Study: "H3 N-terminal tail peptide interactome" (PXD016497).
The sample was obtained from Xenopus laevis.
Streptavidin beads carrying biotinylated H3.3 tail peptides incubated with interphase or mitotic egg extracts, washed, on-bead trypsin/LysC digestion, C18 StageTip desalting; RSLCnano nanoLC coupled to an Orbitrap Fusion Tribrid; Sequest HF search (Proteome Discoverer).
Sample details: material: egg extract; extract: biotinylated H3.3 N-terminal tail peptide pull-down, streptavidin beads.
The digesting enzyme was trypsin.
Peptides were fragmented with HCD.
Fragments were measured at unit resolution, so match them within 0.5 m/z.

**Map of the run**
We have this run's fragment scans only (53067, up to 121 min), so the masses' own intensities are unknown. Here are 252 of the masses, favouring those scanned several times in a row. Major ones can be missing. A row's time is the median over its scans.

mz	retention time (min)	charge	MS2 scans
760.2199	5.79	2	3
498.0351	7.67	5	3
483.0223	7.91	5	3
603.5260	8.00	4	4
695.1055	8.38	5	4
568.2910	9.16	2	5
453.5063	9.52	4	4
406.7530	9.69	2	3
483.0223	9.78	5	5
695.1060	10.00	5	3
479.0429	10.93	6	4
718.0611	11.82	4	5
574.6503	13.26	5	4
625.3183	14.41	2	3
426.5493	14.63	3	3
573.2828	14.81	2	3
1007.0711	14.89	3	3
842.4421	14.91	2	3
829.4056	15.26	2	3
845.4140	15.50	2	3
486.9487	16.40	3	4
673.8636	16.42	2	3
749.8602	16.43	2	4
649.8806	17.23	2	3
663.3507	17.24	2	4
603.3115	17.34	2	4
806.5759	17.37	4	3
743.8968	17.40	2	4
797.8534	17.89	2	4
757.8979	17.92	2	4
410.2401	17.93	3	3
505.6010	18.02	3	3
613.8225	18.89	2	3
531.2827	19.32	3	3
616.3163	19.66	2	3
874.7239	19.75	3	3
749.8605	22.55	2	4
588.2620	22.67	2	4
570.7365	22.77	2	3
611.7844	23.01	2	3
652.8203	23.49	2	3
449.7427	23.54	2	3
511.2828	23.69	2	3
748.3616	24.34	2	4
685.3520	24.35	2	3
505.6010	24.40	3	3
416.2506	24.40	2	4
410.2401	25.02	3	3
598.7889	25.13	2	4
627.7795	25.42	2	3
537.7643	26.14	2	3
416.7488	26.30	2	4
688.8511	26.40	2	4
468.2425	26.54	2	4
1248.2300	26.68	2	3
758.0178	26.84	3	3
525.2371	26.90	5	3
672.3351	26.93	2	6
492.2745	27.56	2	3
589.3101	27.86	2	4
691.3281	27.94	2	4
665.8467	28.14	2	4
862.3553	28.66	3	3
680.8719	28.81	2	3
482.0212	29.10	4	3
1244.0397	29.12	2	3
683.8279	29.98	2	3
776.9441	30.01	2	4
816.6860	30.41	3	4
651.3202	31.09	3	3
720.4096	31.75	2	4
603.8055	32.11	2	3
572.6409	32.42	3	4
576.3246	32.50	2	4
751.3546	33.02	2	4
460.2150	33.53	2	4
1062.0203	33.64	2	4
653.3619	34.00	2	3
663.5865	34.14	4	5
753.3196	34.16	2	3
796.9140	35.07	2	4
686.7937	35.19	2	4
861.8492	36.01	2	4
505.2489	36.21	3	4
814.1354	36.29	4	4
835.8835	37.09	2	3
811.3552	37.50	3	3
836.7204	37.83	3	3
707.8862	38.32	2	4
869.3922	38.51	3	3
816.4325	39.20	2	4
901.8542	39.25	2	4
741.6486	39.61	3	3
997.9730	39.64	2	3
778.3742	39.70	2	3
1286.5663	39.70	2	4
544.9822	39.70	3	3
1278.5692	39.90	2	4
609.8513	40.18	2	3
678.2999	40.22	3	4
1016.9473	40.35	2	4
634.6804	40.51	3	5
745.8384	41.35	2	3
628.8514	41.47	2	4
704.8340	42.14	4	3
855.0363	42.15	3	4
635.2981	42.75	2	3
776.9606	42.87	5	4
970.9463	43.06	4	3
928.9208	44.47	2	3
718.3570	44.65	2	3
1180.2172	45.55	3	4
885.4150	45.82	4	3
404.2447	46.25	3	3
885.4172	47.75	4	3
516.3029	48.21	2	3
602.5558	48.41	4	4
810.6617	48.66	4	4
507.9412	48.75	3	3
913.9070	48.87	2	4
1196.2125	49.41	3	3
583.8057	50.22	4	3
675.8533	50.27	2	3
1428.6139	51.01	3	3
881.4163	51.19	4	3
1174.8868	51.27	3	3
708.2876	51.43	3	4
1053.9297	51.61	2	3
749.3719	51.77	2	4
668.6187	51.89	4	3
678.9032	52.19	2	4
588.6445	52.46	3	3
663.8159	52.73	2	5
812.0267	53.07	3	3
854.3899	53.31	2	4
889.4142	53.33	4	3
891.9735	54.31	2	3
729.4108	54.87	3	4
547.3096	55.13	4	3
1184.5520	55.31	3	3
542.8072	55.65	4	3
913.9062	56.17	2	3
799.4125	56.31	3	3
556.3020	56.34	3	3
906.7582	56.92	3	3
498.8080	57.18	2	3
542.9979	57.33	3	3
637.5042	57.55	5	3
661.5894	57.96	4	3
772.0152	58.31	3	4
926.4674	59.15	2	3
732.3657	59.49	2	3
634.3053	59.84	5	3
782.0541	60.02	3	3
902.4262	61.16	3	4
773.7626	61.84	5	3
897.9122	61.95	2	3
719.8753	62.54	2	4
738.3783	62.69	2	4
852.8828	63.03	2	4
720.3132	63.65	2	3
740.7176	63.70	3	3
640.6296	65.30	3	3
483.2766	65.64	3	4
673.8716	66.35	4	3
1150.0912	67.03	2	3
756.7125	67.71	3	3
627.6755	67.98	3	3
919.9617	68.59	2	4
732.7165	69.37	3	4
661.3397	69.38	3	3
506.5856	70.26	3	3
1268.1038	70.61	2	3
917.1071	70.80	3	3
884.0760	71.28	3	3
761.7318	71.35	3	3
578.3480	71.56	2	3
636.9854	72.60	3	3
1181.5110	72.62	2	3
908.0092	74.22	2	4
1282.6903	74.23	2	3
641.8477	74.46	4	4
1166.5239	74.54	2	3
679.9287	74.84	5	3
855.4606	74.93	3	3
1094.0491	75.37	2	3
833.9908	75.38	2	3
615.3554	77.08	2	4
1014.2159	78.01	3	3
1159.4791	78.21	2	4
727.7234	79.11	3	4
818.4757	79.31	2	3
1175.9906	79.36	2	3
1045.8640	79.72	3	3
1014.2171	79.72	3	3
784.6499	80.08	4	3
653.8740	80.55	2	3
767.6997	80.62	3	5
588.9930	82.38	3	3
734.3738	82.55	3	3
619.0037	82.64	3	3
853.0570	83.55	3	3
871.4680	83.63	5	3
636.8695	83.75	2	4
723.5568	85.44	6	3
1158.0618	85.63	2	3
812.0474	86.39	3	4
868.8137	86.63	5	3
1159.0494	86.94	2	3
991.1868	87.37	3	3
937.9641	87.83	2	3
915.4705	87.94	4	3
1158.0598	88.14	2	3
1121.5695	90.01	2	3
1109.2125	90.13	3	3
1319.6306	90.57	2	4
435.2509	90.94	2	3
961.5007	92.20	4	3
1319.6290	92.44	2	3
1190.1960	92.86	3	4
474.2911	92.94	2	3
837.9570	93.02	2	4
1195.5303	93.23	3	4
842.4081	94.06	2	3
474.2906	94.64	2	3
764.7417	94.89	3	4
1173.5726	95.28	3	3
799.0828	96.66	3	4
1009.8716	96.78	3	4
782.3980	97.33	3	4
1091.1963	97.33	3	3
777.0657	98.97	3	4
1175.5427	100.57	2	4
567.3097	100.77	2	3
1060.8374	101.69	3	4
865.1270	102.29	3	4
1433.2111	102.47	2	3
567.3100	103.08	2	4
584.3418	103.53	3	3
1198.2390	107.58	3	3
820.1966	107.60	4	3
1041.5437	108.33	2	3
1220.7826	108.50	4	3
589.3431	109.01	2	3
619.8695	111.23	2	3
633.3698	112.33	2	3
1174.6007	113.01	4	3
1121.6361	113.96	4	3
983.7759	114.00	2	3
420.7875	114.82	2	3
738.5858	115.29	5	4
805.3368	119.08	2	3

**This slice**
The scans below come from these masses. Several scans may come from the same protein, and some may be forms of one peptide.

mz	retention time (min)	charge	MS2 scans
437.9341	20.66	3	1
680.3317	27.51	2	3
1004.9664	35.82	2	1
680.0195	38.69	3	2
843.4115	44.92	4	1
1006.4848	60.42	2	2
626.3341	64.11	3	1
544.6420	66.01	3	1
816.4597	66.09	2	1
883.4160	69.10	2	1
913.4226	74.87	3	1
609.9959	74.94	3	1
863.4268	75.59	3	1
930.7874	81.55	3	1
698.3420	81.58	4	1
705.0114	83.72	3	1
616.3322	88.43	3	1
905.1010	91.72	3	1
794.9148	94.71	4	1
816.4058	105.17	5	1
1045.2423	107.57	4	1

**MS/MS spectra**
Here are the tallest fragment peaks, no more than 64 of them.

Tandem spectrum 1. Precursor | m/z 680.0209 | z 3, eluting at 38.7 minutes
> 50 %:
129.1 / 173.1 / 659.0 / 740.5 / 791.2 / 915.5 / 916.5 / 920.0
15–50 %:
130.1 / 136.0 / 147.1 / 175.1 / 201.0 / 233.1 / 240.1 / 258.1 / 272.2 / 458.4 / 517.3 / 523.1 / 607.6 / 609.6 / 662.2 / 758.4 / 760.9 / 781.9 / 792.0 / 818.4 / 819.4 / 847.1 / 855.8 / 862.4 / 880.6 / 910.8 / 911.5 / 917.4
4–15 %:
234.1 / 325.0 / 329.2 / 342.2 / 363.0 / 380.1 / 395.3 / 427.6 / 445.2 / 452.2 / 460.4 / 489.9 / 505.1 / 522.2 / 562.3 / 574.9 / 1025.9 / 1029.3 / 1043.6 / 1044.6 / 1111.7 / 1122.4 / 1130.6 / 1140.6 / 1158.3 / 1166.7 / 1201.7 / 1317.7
Proposed sequence: SLQETYGSEKPSLTSAALR
Confidence: very strong, 99%
Not ruled out: n/a
Protein: NADP-dependent oxidoreductase domain-containing protein (XELAEV_18036416mg, A0A974CHC7)
Explained peaks:
136.0 → imm. Y
173.1 → a2
175.1 → y1
201.0 → b2
329.2 → b3
342.2 → y3-NH3
458.4 → y9++
517.3 → y5
522.2 → y10++
562.3 → b10++
659.0 → y13++
740.5 → y14++
781.9 → y15-H2O++
791.2 → y15++
818.4 → y8
855.8 → y16++
915.5 → y9
920.0 → y17++
1043.6 → y10

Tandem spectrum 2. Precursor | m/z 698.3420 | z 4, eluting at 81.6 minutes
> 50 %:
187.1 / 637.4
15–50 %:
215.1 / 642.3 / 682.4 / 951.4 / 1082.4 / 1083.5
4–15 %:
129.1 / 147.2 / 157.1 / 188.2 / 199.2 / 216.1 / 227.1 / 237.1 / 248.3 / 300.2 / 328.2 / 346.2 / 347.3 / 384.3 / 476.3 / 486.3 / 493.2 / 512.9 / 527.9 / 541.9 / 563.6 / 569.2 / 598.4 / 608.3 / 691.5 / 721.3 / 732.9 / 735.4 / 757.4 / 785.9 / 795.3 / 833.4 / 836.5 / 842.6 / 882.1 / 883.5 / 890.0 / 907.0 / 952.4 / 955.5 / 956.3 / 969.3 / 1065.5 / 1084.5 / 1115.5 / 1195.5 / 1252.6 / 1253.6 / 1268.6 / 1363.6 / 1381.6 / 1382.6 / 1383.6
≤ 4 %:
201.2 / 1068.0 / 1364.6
Proposed sequence: TILSANNDHMAQIEGLMDDIDFKAK
Confidence: very strong, 99%
Not ruled out: n/a
Protein: Hypoxia up-regulated protein 1 (hyou1.S, A0A8J0U6D9)
Explained peaks:
129.1 → y1-H2O
147.2 → y1
187.1 → a2
201.2 → y2-NH3
215.1 → b2
300.2 → a3
346.2 → y3
486.3 → b5
493.2 → y4 or y13-H2O+++
541.9 → y9++ or y14+++
598.4 → y10++
608.3 → y5
682.4 → y12-H2O++
691.5 → y12++
721.3 → y6
836.5 → y7
951.4 → y8
952.4 → y8 iso1
969.3 → b18-H2O++ or b18-NH3++
1065.5 → y9-NH3
1082.4 → y9
1083.5 → y9 iso1
1195.5 → y10
1252.6 → y11
1253.6 → y11 iso1
1363.6 → y12-H2O
1381.6 → y12
1382.6 → y12 iso1

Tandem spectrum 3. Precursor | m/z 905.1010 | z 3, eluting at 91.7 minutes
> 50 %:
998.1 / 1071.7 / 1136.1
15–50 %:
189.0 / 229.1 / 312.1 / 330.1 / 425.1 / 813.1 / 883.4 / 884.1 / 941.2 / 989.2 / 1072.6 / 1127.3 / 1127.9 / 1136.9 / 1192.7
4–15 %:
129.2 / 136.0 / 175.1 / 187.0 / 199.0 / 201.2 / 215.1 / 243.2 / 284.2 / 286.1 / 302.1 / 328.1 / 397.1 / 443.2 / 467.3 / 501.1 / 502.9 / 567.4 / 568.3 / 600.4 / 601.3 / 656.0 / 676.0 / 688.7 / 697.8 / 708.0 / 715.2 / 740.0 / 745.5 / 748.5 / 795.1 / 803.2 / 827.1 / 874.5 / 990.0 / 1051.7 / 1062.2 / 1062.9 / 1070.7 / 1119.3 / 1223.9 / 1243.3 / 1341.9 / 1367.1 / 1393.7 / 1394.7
Proposed sequence: [Acetyl]-ADTLEFNDIYQEVKGSMNDGRLR
Confidence: very strong, 99%
Not ruled out: n/a
Protein: FACT complex subunit SSRP1 (ssrp1, Q9W602)
Explained peaks:
136.0 → imm. Y
175.1 → y1
201.2 → a2
229.1 → b2
302.1 → a3
312.1 → b3-H2O
330.1 → b3
425.1 → b4-H2O
443.2 → b4
501.1 → y4
567.4 → y10++
745.5 → y13++
827.1 → y14++
883.4 → y15++ or b15++
941.2 → y16++
989.2 → y17-H2O++
998.1 → y17++
1071.7 → y18++
1127.3 → y19-H2O++ or b20-NH3++
1136.1 → y19++
1192.7 → y20++
1243.3 → y21++

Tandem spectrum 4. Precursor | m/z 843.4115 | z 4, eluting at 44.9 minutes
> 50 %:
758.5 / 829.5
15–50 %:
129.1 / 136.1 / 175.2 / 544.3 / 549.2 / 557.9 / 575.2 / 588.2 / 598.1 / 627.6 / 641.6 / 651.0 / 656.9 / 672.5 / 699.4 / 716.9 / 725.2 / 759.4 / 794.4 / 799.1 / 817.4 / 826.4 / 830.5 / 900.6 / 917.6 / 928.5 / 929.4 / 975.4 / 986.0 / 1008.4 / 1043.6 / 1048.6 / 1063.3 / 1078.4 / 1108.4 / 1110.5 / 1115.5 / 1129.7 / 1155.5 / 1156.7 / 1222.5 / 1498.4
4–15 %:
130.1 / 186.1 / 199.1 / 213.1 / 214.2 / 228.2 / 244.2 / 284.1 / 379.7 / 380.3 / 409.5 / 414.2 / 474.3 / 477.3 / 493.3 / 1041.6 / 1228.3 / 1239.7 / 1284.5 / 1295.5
Proposed sequence: NMCKLKPLLEQWLGEAENNDNLQEM[Dioxidation]IHK
Confidence: very weak, 30%
Not ruled out: NMCKLKPLLEQW[Dioxidation]LGEAENNDNLQEMIHK [very weak, 5%]
Positional isomers that this scan does not fully resolve.
Protein: POU domain, class 5, transcription factor 1.3 (pou5f1.3, Q91989), if the peptide is right
Explained peaks, assuming the first:
129.1 → y1-H2O
199.1 → y3++
284.1 → y2
380.3 → y3-NH3
409.5 → y6++
477.3 → b4
794.4 → y13++
817.4 → y6
900.6 → a8
928.5 → b8
1008.4 → y25+++
1041.6 → b9
1156.7 → y19-H2O++
1222.5 → y20++

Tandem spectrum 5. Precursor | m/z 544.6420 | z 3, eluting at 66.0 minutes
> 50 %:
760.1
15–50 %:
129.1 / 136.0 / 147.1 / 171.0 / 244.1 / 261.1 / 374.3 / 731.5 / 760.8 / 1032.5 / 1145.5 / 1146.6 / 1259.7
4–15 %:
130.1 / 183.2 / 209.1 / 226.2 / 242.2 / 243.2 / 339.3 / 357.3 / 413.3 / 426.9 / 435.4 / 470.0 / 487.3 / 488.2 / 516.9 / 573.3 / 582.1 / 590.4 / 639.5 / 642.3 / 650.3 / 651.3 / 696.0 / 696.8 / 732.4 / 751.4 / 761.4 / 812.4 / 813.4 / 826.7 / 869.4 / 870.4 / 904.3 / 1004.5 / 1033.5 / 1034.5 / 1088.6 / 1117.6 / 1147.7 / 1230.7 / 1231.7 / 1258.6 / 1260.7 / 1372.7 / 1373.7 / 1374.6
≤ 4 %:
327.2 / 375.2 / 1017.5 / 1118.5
Proposed sequence: IGALDREVQYLLNK
Confidence: very strong, 99%
Not ruled out: n/a
Protein: Hypoxia up-regulated protein 1 (hyou1.S, A0A8J0U6D9)
Explained peaks:
129.1 → y1-H2O
136.0 → imm. Y
147.1 → y1
171.0 → b2
242.2 → b3
244.1 → y2-NH3 or y4++
261.1 → y2
327.2 → a4
374.3 → y3
375.2 → y3 iso1
487.3 → y4
582.1 → y9++
639.5 → y10++
650.3 → y5
696.0 → y11++
731.5 → y12++
751.4 → y13-NH3++ or y13-H2O++
760.1 → y13++
761.4 → y6-NH3
1145.5 → b10
1146.6 → b10 iso1
1258.6 → b11
1259.7 → y10-H2O
1260.7 → y10-H2O iso1
1372.7 → y11-H2O
1373.7 → y11-NH3
1374.6 → y11-NH3 iso1

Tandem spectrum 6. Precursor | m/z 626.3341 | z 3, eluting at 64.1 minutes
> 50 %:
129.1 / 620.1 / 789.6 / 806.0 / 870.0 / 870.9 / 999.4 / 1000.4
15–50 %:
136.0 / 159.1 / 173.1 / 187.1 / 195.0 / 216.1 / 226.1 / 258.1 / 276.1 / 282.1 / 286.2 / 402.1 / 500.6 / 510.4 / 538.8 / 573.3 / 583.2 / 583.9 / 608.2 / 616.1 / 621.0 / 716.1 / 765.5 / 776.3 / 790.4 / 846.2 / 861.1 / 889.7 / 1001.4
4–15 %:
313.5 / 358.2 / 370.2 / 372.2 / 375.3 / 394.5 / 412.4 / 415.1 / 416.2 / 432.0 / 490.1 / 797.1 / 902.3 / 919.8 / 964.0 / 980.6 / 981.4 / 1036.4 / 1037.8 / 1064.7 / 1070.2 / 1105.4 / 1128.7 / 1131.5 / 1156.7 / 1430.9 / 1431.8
Proposed sequence: VSLFTDSKPLGLEDVEK
Confidence: very strong, 99%
Not ruled out: n/a
Protein: Bms1-type G domain-containing protein (XELAEV_18034964mg, A0A974CG44)
Explained peaks:
129.1 → y1-H2O
159.1 → a2
187.1 → b2
258.1 → y2-H2O
276.1 → y2
282.1 → b3-H2O
358.2 → y3-NH3
375.3 → y3
490.1 → y4
500.6 → y9++
573.3 → b11++
608.2 → y11++
716.1 → y13++
789.6 → y14++ or y7
846.2 → y15++
889.7 → y16++
902.3 → y8
999.4 → y9
1128.7 → b11-NH3
1430.9 → y13

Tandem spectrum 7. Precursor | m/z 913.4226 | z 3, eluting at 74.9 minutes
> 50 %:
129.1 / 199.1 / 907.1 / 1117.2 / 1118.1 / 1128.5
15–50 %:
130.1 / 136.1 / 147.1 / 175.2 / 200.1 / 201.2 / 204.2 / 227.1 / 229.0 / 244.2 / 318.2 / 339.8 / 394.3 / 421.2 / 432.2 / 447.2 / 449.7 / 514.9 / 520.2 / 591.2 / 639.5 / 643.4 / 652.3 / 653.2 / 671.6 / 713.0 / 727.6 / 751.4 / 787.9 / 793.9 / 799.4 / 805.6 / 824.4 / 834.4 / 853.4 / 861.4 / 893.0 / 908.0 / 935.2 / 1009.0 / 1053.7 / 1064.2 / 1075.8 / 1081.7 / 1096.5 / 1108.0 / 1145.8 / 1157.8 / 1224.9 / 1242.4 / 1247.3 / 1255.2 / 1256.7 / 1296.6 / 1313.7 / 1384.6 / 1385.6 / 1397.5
Proposed sequence: SRGFGFVTFENVDDAKDAMMAMNGK
Confidence: strong, 90%
Not ruled out: n/a
Protein: Cold-inducible RNA-binding protein A (cirbp-a, O93235)
Explained peaks:
129.1 → y1-H2O
147.1 → y1
204.2 → y2
227.1 → b2-NH3
244.2 → b2
318.2 → y3
432.2 → y4-NH3
520.2 → y5
591.2 → b16+++
652.3 → b6
653.2 → b18+++
671.6 → b12++
751.4 → b7
824.4 → a8
834.4 → b8-H2O
853.4 → y8
861.4 → y16-H2O++
1096.5 → y10
1128.5 → b10
1145.8 → b21++ or y21++
1296.6 → b24++
1397.5 → y13

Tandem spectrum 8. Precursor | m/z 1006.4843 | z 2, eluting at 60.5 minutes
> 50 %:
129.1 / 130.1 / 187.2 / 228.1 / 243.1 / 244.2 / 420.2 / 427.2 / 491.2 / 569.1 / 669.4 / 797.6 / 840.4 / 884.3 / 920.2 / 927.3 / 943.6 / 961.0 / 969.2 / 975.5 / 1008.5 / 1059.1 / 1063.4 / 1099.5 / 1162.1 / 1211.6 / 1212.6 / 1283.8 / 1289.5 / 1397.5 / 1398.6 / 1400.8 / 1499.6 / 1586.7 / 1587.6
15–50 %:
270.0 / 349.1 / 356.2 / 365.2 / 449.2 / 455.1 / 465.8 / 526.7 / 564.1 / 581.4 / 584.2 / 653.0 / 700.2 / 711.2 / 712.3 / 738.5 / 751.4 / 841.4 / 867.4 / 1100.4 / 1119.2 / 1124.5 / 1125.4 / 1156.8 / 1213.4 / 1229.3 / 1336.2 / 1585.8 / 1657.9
Proposed sequence: LNQASTWLEEEGYAATTK
Confidence: very strong, 99%
Not ruled out: n/a
Protein: a variant or close relative of Hypoxia up-regulated protein 1 (hyou1.S, A0A8J0U6D9)
Explained peaks:
129.1 → y1-H2O
228.1 → b2
349.1 → y3
356.2 → b3
420.2 → y4
427.2 → b4
491.2 → y5
711.2 → y7
840.4 → y8
841.4 → y8 iso1
1211.6 → y11
1212.6 → y11 iso1
1397.5 → y12
1585.8 → y14

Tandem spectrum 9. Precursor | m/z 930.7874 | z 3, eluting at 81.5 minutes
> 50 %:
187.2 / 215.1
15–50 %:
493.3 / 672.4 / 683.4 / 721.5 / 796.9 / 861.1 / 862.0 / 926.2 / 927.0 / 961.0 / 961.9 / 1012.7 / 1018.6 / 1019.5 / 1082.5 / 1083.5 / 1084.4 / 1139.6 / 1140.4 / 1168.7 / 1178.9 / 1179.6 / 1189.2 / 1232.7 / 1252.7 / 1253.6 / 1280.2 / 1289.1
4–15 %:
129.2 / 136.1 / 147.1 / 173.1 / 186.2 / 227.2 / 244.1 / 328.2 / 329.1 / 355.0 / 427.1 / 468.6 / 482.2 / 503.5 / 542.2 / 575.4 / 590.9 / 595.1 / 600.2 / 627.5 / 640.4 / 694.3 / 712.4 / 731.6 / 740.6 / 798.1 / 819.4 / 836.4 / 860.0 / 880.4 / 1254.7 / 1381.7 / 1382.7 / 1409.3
Same neutral mass as scan 2, in a different charge state and at about the same time. Recurring here: scan 2's b2, y1, y6, y7, y9, y11 and y12.
Proposed sequence: TILSANNDHMAQIEGLMDDIDFKAK
Confidence: very strong, 99%
Not ruled out: n/a
Protein: Hypoxia up-regulated protein 1 (hyou1.S, A0A8J0U6D9)
Explained peaks:
129.2 → y1-H2O
147.1 → y1
187.2 → a2
215.1 → b2
328.2 → b3
493.3 → y4
600.2 → b6
721.5 → y6
819.4 → y7-NH3
836.4 → y7
1082.5 → y9
1140.4 → b21-H2O++ or a11
1168.7 → b11
1179.6 → y21-H2O++
1252.7 → y11
1253.6 → y11 iso1
1289.1 → y23++
1381.7 → y12

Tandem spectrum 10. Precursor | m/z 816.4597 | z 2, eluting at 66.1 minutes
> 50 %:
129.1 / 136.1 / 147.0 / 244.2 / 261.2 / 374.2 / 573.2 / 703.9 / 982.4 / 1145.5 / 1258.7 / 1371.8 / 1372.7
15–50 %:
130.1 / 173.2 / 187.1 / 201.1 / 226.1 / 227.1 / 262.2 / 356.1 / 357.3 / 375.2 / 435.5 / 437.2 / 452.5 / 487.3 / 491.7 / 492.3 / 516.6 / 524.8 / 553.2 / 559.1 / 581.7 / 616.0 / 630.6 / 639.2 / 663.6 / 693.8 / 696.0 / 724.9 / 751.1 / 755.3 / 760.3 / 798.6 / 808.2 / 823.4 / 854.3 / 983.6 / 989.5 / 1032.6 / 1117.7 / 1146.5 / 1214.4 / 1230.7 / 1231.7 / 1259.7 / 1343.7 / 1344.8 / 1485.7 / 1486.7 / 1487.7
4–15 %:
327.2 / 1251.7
Same neutral mass as scan 5, in a different charge state and at about the same time. Recurring here: scan 5's b10, b11, y1, y2, y3, y4, y10++ and y11++.
Proposed sequence: IGALDREVQYLLNK
Confidence: very strong, 99%
Not ruled out: n/a
Protein: Hypoxia up-regulated protein 1 (hyou1.S, A0A8J0U6D9)
Explained peaks:
129.1 → y1-H2O
136.1 → imm. Y
147.0 → y1
261.2 → y2
327.2 → a4
356.1 → y3-H2O
374.2 → y3
487.3 → y4
491.7 → b9++
573.2 → b10++
639.2 → y10++
696.0 → y11++
755.3 → b7
760.3 → y13++ or y6-H2O
854.3 → b8
982.4 → b9
989.5 → y8-NH3
1145.5 → b10
1146.5 → b10 iso1
1258.7 → b11
1259.7 → b11 iso1
1343.7 → a12
1371.8 → b12
1372.7 → b12 iso1
1485.7 → b13
1486.7 → b13 iso1

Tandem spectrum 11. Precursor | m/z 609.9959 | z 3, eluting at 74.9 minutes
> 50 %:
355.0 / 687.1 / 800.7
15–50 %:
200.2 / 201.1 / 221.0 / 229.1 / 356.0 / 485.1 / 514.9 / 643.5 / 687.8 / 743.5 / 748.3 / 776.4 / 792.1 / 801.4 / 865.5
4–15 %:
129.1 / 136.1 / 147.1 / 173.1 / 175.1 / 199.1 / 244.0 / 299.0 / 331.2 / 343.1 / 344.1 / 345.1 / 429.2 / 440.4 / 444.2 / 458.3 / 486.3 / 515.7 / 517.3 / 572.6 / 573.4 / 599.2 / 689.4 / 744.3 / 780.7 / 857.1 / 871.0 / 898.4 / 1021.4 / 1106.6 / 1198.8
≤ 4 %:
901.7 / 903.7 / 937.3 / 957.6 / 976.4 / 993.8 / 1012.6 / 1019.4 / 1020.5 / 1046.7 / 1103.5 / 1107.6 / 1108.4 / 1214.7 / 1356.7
Proposed sequence: VENISAADIAEVVWRR
Confidence: very strong, 99%
Not ruled out: n/a
Protein: FACT complex subunit SSRP1 (ssrp1, Q9W602)
Explained peaks:
175.1 → y1
201.1 → a2
229.1 → b2
331.2 → y2
343.1 → b3
514.9 → y8++
517.3 → y3
572.6 → y9++
643.5 → y11++
687.1 → y12++
743.5 → y13++
800.7 → y14++
898.4 → y7-NH3
1214.7 → y10

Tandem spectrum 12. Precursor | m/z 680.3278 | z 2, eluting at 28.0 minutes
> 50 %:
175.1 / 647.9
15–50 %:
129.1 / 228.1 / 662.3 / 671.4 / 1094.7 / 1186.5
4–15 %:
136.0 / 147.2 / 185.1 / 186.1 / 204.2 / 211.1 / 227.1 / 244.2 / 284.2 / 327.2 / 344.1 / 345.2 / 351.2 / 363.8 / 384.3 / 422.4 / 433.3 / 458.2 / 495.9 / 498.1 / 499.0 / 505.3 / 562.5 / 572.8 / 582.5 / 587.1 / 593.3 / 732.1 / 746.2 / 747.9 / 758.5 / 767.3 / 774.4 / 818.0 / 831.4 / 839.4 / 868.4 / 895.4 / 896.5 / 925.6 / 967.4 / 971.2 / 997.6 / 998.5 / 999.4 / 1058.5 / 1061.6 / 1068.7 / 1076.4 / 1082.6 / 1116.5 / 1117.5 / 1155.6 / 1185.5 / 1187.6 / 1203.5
Proposed sequence: SRGYGFVTMADR
Confidence: very strong, 99%
Not ruled out: n/a
Protein: RNA-binding protein 24-A (rbm24-a, Q6GQD3) (or a close relative)
Explained peaks:
136.0 → imm. Y
175.1 → y1
227.1 → b2-NH3
244.2 → b2
284.2 → b3-NH3
344.1 → y3-NH3
593.3 → y5
671.4 → parent-H2O++
767.3 → b7
839.4 → y7
868.4 → b8
896.5 → y8
999.4 → b9
1116.5 → y10
1185.5 → b11

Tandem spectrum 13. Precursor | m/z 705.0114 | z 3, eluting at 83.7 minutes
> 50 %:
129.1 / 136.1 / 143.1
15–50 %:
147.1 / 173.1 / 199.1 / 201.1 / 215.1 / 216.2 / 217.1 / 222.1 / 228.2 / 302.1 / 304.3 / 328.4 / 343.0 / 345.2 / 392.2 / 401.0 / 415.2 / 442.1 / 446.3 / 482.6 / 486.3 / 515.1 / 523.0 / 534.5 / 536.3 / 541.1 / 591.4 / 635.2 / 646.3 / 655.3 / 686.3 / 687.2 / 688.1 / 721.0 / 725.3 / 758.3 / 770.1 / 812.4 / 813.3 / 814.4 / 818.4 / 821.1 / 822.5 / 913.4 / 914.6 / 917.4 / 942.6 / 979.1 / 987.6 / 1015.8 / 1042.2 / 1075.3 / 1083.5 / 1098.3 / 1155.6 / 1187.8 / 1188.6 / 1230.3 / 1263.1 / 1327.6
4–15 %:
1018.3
Proposed sequence: AAEAVDDIPFGITSSDAAFSK selected as M+1
Confidence: very strong, 99%
Not ruled out: n/a
Protein: Protein disulfide-isomerase (p4hb.S, Q7SY98)
Explained peaks:
129.1 → y1-H2O
143.1 → b2
147.1 → y1
217.1 → y2-NH3
343.0 → b4
442.1 → b5
515.1 → b10++
591.4 → b12-H2O++
721.0 → y14++
725.3 → y7
812.4 → y8
913.4 → y9
1083.5 → y11
1327.6 → y13

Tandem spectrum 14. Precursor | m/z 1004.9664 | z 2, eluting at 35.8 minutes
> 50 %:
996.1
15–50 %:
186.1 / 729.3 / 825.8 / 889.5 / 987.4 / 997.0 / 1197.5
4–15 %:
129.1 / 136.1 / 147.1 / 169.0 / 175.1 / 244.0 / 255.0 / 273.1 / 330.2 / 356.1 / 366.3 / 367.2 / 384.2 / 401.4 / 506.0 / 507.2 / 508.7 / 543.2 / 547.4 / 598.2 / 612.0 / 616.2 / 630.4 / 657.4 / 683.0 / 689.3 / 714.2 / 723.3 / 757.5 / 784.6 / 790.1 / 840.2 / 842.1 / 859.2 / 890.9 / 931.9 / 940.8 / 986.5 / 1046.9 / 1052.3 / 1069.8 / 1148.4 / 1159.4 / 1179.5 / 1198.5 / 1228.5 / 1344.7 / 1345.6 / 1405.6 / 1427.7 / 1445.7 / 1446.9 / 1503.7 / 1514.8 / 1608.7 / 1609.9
Proposed sequence: QGSQYTFSSIEREEYGK
Confidence: very strong, 99%
Not ruled out: n/a
Protein: FACT complex subunit SSRP1 (ssrp1, Q9W602)
Explained peaks:
129.1 → y1-H2O
136.1 → imm. Y
147.1 → y1
169.0 → b2-NH3
186.1 → b2
255.0 → b3-H2O
273.1 → b3
367.2 → y3
384.2 → b4-NH3
401.4 → b4
723.3 → y12++
757.5 → b13++
931.9 → b16++ or y16-H2O++
986.5 → b9
996.1 → parent-H2O++
1179.5 → y10-H2O
1197.5 → y10
1198.5 → y10 iso1
1228.5 → b11
1344.7 → y11
1427.7 → y12-H2O
1445.7 → y12
1608.7 → y13
1609.9 → y13 iso1

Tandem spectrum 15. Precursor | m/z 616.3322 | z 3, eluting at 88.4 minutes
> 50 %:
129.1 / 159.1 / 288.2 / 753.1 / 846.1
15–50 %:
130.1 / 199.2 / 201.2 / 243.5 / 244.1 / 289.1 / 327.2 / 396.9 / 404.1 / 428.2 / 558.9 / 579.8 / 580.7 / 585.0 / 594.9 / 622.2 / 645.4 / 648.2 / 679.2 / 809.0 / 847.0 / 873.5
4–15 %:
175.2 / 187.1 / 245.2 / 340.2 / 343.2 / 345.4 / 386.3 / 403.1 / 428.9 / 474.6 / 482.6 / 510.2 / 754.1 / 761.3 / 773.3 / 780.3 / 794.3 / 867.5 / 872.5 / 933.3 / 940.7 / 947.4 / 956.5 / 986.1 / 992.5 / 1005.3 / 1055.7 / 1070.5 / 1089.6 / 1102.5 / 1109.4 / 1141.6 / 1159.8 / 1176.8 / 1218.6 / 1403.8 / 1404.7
Proposed sequence: GVWFDRTLGGLEIDLR
Confidence: very strong, 99%
Not ruled out: n/a
Protein: a variant or close relative of Hypoxia up-regulated protein 1 (hyou1.S, A0A8J0U6D9)
Explained peaks:
129.1 → a2
159.1 → imm. W
175.2 → y1
288.2 → y2
343.2 → b3
386.3 → y3-NH3
403.1 → y3
428.2 → y8-H2O++ or y8-NH3++
622.2 → y11++
645.4 → y5
679.2 → y12++
753.1 → y13++
761.3 → b6
780.3 → b14++
846.1 → y14++
872.5 → y8
1089.6 → b10

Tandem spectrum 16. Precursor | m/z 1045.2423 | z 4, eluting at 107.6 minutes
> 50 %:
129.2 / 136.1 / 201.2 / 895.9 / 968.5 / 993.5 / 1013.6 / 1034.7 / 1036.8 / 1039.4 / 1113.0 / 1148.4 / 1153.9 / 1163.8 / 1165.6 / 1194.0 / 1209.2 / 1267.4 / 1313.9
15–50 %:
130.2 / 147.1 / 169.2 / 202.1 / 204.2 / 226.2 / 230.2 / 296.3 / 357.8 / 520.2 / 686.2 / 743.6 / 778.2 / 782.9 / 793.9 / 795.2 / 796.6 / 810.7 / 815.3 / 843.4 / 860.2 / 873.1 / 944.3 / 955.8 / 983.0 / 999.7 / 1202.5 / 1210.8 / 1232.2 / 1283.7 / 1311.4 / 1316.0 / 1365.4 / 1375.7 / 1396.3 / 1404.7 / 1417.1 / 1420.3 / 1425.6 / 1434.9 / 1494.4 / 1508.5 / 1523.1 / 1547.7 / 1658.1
Proposed sequence: unassigned

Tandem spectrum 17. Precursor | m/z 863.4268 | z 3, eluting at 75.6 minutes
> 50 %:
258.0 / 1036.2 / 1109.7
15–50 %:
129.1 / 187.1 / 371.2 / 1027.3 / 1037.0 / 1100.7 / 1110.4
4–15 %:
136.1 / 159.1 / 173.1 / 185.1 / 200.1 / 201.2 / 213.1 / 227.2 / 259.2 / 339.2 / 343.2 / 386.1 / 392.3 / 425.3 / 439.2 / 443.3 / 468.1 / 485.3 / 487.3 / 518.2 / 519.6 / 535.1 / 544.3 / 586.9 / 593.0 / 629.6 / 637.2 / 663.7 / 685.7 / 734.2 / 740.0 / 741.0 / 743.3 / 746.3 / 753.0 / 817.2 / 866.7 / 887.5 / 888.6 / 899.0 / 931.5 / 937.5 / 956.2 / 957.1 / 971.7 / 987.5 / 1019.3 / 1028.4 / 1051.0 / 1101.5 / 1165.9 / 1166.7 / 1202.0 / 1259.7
Proposed sequence: DAAIFPIQVEFTREVEEENHSK
Confidence: very strong, 99%
Not ruled out: n/a
Protein: Hypoxia up-regulated protein 1 (hyou1.S, A0A8J0U6D9)
Explained peaks:
129.1 → y1-H2O
159.1 → a2
187.1 → b2
258.0 → b3
343.2 → a4
371.2 → y3 or b4
485.3 → y4
518.2 → b5
743.3 → y6
753.0 → y12++
817.2 → y13++
866.7 → y14++
937.5 → b9-H2O
971.7 → y8
987.5 → y16++
1027.3 → y17-H2O++
1036.2 → y17++
1109.7 → y18++ or b19++
1165.9 → y19++
1202.0 → y20++

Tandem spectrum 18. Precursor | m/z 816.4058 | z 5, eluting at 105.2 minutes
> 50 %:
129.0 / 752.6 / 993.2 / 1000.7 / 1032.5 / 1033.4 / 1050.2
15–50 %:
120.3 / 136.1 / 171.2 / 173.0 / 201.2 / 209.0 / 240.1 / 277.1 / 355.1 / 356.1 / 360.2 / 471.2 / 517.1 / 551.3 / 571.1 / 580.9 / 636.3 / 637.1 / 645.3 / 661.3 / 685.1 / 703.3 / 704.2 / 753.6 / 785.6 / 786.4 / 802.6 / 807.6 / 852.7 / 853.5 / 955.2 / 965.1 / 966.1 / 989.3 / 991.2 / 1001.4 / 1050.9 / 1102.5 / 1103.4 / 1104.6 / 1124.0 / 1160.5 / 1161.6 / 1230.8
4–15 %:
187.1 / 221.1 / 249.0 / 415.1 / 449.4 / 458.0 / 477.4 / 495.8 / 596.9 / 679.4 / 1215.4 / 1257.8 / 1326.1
Proposed sequence: AHFNMDESGLLTLDRVEAVFETVVDEKPEQESTLTK
Confidence: strong, 90%
Not ruled out: n/a
Protein: a variant or close relative of Hypoxia up-regulated protein 1 (hyou1.S, A0A8J0U6D9)
Explained peaks:
129.0 → y1-H2O
209.0 → b2
580.9 → y10++
645.3 → y11++
752.6 → y13++
852.7 → y15++
955.2 → y25+++
965.1 → b17++
989.3 → b9
993.2 → y26+++
1000.7 → b18++
1032.5 → y9
1033.4 → y9 iso1
1050.2 → b19++
1102.5 → b10
1103.4 → b10 iso1
1124.0 → b20++
1160.5 → y10
1161.6 → y10 iso1
1215.4 → b11

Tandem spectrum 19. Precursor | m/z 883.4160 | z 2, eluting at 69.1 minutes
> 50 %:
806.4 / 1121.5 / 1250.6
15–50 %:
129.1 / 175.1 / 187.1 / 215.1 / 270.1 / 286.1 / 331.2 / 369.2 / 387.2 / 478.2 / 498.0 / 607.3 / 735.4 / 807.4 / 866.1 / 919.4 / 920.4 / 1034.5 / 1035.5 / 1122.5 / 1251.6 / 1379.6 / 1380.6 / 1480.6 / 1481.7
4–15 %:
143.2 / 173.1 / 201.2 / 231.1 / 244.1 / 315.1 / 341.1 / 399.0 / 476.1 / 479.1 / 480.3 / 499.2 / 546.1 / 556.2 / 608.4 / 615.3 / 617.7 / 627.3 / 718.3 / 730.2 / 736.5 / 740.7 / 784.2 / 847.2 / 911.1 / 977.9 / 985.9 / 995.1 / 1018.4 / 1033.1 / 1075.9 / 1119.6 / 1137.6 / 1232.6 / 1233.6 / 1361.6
Proposed sequence: VDATEESDLAQEFGVR
Confidence: very strong, 99%
Not ruled out: n/a
Protein: Protein disulfide-isomerase (p4hb.S, Q7SY98)
Explained peaks:
175.1 → y1
187.1 → a2
215.1 → b2
286.1 → b3
331.2 → y3
369.2 → b4-H2O
387.2 → b4
478.2 → y4
479.1 → y4 iso1
607.3 → y5
608.4 → y5 iso1
627.3 → b6-H2O
735.4 → y6
736.5 → y6 iso1
806.4 → y7
807.4 → y7 iso1
847.2 → b8
919.4 → y8
920.4 → y8 iso1
1034.5 → y9
1035.5 → y9 iso1
1121.5 → y10
1122.5 → y10 iso1
1232.6 → y11-H2O
1250.6 → y11
1251.6 → y11 iso1
1379.6 → y12
1380.6 → y12 iso1
1480.6 → y13
1481.7 → y13 iso1

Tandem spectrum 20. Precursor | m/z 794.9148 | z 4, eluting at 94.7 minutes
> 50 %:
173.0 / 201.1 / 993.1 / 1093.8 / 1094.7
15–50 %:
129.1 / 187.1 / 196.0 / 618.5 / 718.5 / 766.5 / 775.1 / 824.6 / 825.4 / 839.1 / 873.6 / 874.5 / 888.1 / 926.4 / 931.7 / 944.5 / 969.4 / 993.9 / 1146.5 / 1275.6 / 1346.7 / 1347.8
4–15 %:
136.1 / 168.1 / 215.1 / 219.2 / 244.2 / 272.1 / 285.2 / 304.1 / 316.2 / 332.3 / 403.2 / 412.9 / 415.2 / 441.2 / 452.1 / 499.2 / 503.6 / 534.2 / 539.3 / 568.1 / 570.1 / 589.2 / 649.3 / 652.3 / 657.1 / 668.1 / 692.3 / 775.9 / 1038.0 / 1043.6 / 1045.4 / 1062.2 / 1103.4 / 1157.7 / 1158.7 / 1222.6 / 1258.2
Proposed sequence: SLAEDFAEQPVKDVVITVPAFFNQAERR
Confidence: very strong, 99%
Not ruled out: n/a
Protein: Hypoxia up-regulated protein 1 (hyou1.S, A0A8J0U6D9)
Explained peaks:
173.0 → a2
201.1 → b2
244.2 → a3
272.1 → b3
332.3 → b6++
534.2 → y8++
570.1 → y9++
618.5 → y10++
668.1 → y11++
718.5 → y12++
775.1 → y13++
824.6 → y14++
839.1 → y22+++
888.1 → y23+++
926.4 → y24+++
931.7 → y16++
969.4 → y25+++
993.1 → y26+++
1045.4 → y18++
1093.8 → y19++
1157.7 → y20++
1222.6 → y21++

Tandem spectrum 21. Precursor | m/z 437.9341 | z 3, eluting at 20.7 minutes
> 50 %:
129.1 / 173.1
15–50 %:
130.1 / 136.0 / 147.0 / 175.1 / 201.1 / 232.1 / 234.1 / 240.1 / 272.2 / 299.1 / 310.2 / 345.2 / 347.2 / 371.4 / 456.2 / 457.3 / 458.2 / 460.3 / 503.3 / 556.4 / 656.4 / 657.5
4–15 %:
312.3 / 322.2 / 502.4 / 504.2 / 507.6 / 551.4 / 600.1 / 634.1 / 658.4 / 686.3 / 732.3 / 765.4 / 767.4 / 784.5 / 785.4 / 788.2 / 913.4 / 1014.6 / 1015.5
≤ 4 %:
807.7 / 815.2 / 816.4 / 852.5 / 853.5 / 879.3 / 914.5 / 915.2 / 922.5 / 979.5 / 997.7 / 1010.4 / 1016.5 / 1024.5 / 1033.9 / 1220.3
Proposed sequence: LSPTEKPVLLSK
Confidence: very strong, 99%
Not ruled out: n/a
Protein: Hypoxia up-regulated protein 1 (hyou1.S, A0A8J0U6D9)
Explained peaks:
129.1 → y1-H2O
147.0 → y1
173.1 → a2
201.1 → b2
234.1 → y2
347.2 → y3
460.3 → y4
507.6 → y9++
556.4 → y10++
600.1 → y11++
656.4 → y6 or b6
784.5 → y7
785.4 → y7 iso1
852.5 → b8
853.5 → b8 iso1
913.4 → y8
914.5 → y8 iso1
1014.6 → y9

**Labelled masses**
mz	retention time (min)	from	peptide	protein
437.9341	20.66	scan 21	LSPTEKPVLLSK	hyou1.S
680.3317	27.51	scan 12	SRGYGFVTMADR	rbm24-a (or a close relative)
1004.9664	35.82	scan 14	QGSQYTFSSIEREEYGK	ssrp1
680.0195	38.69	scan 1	SLQETYGSEKPSLTSAALR	NADP-dependent oxidoreductase domain-containing protein (A0A974CHC7)
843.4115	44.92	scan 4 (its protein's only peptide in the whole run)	NMCKLKPLLEQWLGEAENNDNLQEM[Dioxidation]IHK (only a guess)	pou5f1.3, if the peptide is right (rests on one peptide)
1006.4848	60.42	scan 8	LNQASTWLEEEGYAATTK	a variant or close relative of hyou1.S
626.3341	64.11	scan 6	VSLFTDSKPLGLEDVEK	Bms1-type G domain-containing protein (A0A974CG44)
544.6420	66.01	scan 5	IGALDREVQYLLNK	hyou1.S
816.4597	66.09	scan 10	IGALDREVQYLLNK	hyou1.S
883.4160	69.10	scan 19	VDATEESDLAQEFGVR	p4hb.S
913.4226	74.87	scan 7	SRGFGFVTFENVDDAKDAMMAMNGK	cirbp-a
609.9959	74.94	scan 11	VENISAADIAEVVWRR	ssrp1
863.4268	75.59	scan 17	DAAIFPIQVEFTREVEEENHSK	hyou1.S
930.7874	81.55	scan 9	TILSANNDHMAQIEGLMDDIDFKAK	hyou1.S
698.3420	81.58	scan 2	TILSANNDHMAQIEGLMDDIDFKAK	hyou1.S
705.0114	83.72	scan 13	AAEAVDDIPFGITSSDAAFSK selected as M+1	p4hb.S
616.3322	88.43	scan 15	GVWFDRTLGGLEIDLR	a variant or close relative of hyou1.S
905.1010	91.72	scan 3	[Acetyl]-ADTLEFNDIYQEVKGSMNDGRLR	ssrp1
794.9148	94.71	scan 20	SLAEDFAEQPVKDVVITVPAFFNQAERR	hyou1.S
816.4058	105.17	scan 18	AHFNMDESGLLTLDRVEAVFETVVDEKPEQESTLTK	a variant or close relative of hyou1.S
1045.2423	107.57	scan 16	unknown	-

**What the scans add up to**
- Scans 2, 5, 8, 9, 10, 15, 17, 18, 20 and 21: 8 peptides of Hypoxia up-regulated protein 1 (hyou1.S, A0A8J0U6D9) or of its close relatives.
- Scans 3, 11 and 14: 3 peptides of FACT complex subunit SSRP1 (ssrp1, Q9W602). These scans cover residues 2-24, 40-55 and 397-413 of its 693 residues.
- Scans 13 and 19: 2 peptides of Protein disulfide-isomerase (p4hb.S, Q7SY98). These scans cover residues 82-97 and 175-195 of its 505 residues.